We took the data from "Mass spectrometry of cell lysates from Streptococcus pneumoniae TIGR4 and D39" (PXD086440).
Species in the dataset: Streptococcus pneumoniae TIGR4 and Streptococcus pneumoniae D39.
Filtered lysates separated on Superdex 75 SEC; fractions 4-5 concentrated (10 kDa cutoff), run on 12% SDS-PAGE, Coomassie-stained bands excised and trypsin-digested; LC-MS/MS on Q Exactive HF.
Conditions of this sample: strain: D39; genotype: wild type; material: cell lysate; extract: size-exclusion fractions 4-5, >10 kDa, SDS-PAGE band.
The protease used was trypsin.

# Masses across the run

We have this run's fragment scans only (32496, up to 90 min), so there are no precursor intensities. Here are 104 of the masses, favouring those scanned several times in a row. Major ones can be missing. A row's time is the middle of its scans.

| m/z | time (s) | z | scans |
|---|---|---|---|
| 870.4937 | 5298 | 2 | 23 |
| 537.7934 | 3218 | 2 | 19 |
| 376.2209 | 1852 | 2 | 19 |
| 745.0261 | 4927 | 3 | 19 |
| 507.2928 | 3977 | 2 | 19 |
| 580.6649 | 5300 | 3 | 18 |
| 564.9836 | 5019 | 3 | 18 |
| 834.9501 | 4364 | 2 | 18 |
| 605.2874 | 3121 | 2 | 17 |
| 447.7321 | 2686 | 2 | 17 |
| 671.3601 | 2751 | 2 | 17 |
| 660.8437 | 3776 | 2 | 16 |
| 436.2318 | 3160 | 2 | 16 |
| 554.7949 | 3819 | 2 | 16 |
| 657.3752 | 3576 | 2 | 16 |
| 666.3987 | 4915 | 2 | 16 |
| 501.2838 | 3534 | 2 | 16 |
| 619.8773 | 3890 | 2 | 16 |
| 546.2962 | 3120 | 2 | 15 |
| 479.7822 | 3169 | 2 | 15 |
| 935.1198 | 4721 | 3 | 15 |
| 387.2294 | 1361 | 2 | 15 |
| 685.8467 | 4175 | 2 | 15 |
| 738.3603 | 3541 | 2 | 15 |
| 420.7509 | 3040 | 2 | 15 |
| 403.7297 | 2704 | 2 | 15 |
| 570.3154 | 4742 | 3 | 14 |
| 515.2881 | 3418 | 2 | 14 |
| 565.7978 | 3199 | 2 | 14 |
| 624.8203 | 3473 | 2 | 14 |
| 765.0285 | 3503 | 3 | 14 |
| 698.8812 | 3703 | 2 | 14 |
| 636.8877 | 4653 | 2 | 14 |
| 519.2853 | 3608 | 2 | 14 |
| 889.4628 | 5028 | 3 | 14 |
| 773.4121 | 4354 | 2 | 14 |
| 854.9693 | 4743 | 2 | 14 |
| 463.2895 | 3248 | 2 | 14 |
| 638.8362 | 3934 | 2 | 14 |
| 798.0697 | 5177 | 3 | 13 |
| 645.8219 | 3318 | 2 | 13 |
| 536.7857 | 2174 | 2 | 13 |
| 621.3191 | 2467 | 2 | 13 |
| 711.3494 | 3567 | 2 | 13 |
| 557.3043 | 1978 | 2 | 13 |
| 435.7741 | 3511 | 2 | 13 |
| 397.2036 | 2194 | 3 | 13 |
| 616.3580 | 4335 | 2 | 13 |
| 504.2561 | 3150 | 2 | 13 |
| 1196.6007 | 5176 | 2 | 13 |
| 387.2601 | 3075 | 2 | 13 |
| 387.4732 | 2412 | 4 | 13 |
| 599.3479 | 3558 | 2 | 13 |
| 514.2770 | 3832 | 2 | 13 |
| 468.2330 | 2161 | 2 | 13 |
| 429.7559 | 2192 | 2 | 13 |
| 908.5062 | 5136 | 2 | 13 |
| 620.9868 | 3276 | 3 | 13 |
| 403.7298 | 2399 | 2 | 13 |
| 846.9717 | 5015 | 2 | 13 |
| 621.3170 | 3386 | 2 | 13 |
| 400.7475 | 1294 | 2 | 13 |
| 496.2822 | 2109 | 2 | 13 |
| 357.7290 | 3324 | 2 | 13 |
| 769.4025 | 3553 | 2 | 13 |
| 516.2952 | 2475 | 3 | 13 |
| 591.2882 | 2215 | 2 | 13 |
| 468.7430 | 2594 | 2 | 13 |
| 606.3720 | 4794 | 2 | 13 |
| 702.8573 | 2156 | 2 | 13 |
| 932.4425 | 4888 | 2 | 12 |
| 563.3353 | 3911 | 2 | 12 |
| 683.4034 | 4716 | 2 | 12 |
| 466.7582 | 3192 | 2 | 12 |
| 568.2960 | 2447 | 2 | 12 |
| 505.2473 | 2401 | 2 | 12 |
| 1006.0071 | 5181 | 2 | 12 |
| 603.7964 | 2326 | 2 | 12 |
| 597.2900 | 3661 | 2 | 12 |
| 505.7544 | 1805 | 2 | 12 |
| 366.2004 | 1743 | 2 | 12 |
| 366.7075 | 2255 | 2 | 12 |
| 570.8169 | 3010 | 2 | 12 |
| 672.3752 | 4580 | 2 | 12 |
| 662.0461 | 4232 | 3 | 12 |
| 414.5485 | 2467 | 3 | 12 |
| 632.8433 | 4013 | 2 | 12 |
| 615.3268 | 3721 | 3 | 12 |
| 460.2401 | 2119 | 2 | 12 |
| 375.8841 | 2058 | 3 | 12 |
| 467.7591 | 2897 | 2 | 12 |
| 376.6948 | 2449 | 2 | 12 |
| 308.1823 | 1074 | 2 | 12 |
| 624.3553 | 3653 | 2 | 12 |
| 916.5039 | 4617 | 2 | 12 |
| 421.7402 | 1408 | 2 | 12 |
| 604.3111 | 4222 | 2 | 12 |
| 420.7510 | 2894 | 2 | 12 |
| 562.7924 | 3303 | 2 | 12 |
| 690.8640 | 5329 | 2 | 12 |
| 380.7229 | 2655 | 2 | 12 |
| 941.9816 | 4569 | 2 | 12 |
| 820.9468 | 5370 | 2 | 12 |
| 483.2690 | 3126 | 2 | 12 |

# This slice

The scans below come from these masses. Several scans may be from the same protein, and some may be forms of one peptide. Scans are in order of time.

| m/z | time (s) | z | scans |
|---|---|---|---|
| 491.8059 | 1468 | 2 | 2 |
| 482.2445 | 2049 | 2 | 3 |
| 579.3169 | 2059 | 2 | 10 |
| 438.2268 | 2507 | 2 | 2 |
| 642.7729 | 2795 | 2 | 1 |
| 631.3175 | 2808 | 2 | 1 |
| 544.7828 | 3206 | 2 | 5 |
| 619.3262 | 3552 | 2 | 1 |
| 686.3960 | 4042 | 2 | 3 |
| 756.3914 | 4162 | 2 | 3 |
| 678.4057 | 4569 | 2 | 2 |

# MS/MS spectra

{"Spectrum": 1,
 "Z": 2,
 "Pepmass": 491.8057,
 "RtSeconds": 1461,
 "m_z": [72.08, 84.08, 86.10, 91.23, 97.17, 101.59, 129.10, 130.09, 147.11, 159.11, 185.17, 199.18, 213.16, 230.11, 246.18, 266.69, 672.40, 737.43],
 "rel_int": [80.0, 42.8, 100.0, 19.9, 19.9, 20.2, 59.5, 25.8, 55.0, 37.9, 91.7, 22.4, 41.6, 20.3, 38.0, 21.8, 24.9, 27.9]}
Marked peaks: 147.11 y1 +K, 246.18 y2 +V, 213.16 b2 +VL, 737.43 b7, 129.10 y1-H2O, 130.09 y1-NH3, 185.17 a2, 72.08 immonium V, 84.08 immonium K-NH3, 86.10 immonium L/I
Best candidate: VLVGRPDVK
Posterior probability: 0.90
Close rivals: none

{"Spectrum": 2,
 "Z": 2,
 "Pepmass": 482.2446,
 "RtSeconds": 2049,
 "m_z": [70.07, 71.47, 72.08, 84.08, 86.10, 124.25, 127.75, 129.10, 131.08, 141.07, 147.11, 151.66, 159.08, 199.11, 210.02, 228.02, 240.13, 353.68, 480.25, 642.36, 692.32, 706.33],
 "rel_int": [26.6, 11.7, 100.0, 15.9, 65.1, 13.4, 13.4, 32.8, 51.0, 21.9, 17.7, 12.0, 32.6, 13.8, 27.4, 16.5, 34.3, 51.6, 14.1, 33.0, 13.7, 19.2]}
Marked peaks: 147.11 y1 +K, 480.25 y4 +SM(ox)V, 353.68 y6(2+) +PE, 159.08 b2 +GT, 129.10 y1-H2O, 141.07 b2-H2O, 240.13 b3-H2O, 131.08 a2, 70.07 immonium P, 72.08 immonium V, 84.08 immonium K-NH3
Best candidate: GTVPESM(ox)VK
Posterior probability: 0.98
Close rivals: none

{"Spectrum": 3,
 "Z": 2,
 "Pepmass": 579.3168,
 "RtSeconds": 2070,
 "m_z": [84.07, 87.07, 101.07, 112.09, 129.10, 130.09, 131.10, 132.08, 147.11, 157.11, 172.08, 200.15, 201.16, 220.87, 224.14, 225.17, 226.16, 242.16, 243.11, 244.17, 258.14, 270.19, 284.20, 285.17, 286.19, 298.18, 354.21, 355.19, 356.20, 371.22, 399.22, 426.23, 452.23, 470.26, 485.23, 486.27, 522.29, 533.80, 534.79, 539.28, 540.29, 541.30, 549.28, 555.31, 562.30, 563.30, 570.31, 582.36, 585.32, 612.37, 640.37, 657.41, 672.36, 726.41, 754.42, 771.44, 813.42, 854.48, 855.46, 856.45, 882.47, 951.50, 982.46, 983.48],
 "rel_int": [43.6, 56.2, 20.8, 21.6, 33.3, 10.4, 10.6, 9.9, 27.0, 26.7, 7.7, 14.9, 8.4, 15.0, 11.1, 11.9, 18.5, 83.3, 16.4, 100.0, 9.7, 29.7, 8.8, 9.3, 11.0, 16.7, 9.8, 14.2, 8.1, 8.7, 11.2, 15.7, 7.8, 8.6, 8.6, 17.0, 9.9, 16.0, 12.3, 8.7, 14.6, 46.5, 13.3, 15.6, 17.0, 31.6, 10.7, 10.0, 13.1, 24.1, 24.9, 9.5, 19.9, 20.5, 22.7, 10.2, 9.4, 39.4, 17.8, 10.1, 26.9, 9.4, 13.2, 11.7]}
Marked peaks: no assignments
Best candidate: unknown

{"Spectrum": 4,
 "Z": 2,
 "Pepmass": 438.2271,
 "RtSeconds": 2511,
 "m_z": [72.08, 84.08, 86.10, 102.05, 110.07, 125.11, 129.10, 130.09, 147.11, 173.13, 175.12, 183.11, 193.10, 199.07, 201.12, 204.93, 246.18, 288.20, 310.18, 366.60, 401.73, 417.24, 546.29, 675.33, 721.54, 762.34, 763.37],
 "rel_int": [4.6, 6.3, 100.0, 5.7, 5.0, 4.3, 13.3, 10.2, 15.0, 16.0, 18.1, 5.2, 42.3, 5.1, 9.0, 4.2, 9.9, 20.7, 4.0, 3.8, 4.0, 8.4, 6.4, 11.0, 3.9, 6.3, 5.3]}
Marked peaks: 175.12 y1 +R, 288.20 y2 +I, 417.24 y3 +E, 546.29 y4 +E, 675.33 y5 +E, 201.12 b2 +LS, 183.11 b2-H2O, 173.13 a2, 86.10 immonium L/I, 102.05 immonium E
Best candidate: LSEEEIR
Posterior probability: 0.99
Close rivals: none

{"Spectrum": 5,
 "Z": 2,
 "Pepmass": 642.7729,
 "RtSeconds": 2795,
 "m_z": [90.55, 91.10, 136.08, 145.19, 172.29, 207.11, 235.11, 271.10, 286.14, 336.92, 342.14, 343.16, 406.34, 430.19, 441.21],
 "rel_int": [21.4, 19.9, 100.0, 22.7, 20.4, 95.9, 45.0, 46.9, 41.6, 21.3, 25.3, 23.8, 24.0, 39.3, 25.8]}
Marked peaks: 271.10 y2 +HD, 342.14 y3 +A, 441.21 y4 +V, 235.11 b2 +AY, 207.11 a2, 136.08 immonium Y
Best candidate: AYEYSTEVAHD
Posterior probability: 0.90
Close rivals: none

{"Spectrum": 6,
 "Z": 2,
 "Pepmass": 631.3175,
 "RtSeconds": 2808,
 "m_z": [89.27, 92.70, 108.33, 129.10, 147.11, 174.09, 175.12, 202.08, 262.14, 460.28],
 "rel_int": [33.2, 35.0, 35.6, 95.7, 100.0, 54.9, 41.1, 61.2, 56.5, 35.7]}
Marked peaks: 147.11 y1 +K, 262.14 y2 +D, 460.28 y4 +VV, 202.08 b2 +NS, 129.10 y1-H2O, 174.09 a2
Best candidate: NSDDLKEVVDK
Posterior probability: 0.90
Close rivals: none

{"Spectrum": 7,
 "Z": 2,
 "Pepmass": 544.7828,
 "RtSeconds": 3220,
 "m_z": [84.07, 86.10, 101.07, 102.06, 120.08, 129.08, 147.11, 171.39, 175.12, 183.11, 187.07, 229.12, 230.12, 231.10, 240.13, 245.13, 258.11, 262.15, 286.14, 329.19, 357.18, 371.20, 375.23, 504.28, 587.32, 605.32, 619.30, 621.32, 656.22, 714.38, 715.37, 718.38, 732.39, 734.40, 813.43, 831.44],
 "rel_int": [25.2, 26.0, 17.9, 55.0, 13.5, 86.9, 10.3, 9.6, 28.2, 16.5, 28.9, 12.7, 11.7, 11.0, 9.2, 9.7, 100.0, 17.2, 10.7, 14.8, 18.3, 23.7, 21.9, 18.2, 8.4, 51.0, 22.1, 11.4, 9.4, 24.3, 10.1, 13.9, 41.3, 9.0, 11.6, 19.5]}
Marked peaks: 175.12 y1 +R, 375.23 y3 +TV, 504.28 y4 +E, 732.39 y6 +VE, 357.18 b3 +DQL, 714.38 y6-H2O, 715.37 y6-NH3, 86.10 immonium L/I, 101.07 immonium Q, 102.06 immonium E
Best candidate: DQLVEETVR
Posterior probability: 0.35
Close rivals: none

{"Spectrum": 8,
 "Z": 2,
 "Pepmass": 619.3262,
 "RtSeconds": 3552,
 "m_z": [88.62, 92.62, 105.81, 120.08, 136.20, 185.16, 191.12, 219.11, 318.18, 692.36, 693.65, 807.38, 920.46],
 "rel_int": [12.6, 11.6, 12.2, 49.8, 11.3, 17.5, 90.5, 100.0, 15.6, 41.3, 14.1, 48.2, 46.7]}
Marked peaks: 692.36 y6, 807.38 y7 +D, 920.46 y8 +L, 219.11 b2 +AF, 318.18 b3 +V, 191.12 a2, 120.08 immonium F
Best candidate: AFVLDSTETVR
Posterior probability: 0.90
Close rivals: none

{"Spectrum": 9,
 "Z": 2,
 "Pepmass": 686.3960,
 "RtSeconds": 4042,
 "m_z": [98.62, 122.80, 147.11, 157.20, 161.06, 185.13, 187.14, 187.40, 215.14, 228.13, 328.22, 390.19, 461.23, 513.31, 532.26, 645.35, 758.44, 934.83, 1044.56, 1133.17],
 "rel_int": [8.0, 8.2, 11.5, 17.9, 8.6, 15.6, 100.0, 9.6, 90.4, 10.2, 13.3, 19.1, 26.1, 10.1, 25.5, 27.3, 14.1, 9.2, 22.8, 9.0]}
Marked peaks: 147.11 y1 +K, 390.19 y3 +NE, 461.23 y4 +A, 532.26 y5 +A, 645.35 y6 +L, 758.44 y7 +I, 1044.56 y10 +ASQ, 215.14 b2 +TL, 328.22 b3 +I, 187.14 a2, 185.13 internal IA
Best candidate: TLIASQILAANEK
Posterior probability: 0.99
Close rivals: none

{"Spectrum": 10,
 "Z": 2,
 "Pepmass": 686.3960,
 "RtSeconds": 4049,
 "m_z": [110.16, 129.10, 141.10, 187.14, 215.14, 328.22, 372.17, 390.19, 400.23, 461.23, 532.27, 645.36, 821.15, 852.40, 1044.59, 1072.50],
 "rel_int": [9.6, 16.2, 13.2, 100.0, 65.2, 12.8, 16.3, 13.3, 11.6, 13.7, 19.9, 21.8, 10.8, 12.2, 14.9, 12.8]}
Same precursor as scan 9 and at about the same time. Shared peaks include that scan's b2, b3, y3, y4, y5 and y6.
Marked peaks: 390.19 y3 +NEK, 461.23 y4 +A, 532.27 y5 +A, 645.36 y6 +L, 215.14 b2 +TL, 328.22 b3 +I, 129.10 y1-H2O, 187.14 a2
Best candidate: TLIASQILAANEK
Posterior probability: 0.99
Close rivals: none

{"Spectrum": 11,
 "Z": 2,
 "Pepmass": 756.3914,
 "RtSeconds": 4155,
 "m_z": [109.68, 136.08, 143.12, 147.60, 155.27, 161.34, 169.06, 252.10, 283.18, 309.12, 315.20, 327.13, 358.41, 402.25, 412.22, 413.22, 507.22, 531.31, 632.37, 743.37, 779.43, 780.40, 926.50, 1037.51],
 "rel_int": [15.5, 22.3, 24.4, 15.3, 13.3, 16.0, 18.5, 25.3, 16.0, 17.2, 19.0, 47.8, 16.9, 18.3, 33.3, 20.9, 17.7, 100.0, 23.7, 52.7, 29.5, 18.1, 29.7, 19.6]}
Marked peaks: 531.31 y5, 632.37 y6 +T, 779.43 y7 +F, 926.50 y8 +F, 1037.51 y9-NH3, 169.06 b2-H2O, 327.13 b4-H2O
Best candidate: EGTGIQFFTPSVTK
Posterior probability: 0.90
Close rivals: none

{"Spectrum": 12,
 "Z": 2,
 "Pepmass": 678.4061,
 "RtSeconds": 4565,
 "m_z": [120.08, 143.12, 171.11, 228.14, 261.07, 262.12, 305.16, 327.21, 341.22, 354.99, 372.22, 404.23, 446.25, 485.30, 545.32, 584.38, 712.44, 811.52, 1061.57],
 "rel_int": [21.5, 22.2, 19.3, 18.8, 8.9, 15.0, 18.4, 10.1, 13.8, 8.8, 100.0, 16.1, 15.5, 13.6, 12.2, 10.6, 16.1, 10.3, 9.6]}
Marked peaks: 372.22 y4, 485.30 y5 +L, 584.38 y6 +V, 712.44 y7 +Q, 171.11 b2 +VA, 228.14 b3 +G, 545.32 b6 +GFL, 143.12 a2, 327.21 internal VQV, 120.08 immonium F
Best candidate: VAGGFLVQVLPGAK
Posterior probability: 0.99
Close rivals: none

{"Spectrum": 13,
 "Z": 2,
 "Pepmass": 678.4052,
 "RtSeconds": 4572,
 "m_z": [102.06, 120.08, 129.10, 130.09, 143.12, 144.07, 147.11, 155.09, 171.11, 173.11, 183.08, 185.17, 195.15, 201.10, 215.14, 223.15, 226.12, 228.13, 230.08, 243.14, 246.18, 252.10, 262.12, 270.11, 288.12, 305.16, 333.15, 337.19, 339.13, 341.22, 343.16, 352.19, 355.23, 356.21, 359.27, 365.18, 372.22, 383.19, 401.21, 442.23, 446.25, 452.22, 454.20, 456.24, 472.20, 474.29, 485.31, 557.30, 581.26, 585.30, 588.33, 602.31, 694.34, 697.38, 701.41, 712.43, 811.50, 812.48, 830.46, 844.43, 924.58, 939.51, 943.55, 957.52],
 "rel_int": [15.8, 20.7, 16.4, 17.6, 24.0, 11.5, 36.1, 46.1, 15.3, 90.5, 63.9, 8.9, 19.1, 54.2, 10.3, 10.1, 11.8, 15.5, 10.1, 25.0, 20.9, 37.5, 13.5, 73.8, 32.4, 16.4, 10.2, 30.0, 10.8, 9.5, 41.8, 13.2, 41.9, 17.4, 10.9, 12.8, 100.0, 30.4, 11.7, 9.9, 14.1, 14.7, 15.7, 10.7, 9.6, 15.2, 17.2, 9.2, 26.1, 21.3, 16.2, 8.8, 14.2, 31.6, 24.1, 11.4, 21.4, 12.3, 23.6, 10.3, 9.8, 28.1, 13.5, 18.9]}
Same precursor as scan 12 and at about the same time. Recurring here: scan 12's b2, b3, y4, y5 and y7.
Marked peaks: 147.11 y1 +K, 372.22 y4 +PGA, 485.31 y5 +L, 712.43 y7 +QV, 811.50 y8 +V, 924.58 y9 +L, 171.11 b2 +VA, 228.13 b3 +G, 129.10 y1-H2O, 130.09 y1-NH3, 143.12 a2, 120.08 immonium F
Best candidate: VAGGFLVQVLPGAK
Posterior probability: 0.99
Close rivals: none

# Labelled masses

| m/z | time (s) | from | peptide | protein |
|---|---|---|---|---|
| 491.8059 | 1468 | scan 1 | VLVGRPDVK | ftsH |
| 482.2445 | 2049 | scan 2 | GTVPESM(ox)VK | Amino acid ABC transporter, amino acid-binding protein (A0A0H2UQR1) |
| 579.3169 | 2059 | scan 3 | unknown | - |
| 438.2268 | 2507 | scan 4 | LSEEEIR | hslO |
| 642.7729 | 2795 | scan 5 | AYEYSTEVAHD | PhoH-like protein (A0A0H2ZMV3) |
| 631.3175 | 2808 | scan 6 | NSDDLKEVVDK | Amino acid ABC transporter, amino acid-binding protein (A0A0H2UQR1) |
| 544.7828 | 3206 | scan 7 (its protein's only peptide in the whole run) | DQLVEETVR (only a guess) | a variant or close relative of galT2, if the peptide is right (rests on one peptide) |
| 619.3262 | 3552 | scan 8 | AFVLDSTETVR | hslO |
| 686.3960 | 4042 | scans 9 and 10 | TLIASQILAANEK | hslO |
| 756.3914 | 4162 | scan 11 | EGTGIQFFTPSVTK | a variant or close relative of ftsH |
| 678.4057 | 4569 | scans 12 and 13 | VAGGFLVQVLPGAK | hslO |

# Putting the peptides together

- Scans 1 and 11: 2 peptides of ATP-dependent zinc metalloprotease FtsH (ftsH, O69076) or of its close relatives.
- Scans 2 and 6: 2 peptides of Amino acid ABC transporter, amino acid-binding protein (SP_1394, A0A0H2UQR1). These scans cover residues 159-167 and 235-245 of its 271 residues.
- Scans 4, 8, 9, 10, 12 and 13: 4 peptides of 33 kDa chaperonin (hslO, Q04HY8). These scans cover residues 16-26, 45-57, 170-183 and 226-232 of its 290 residues.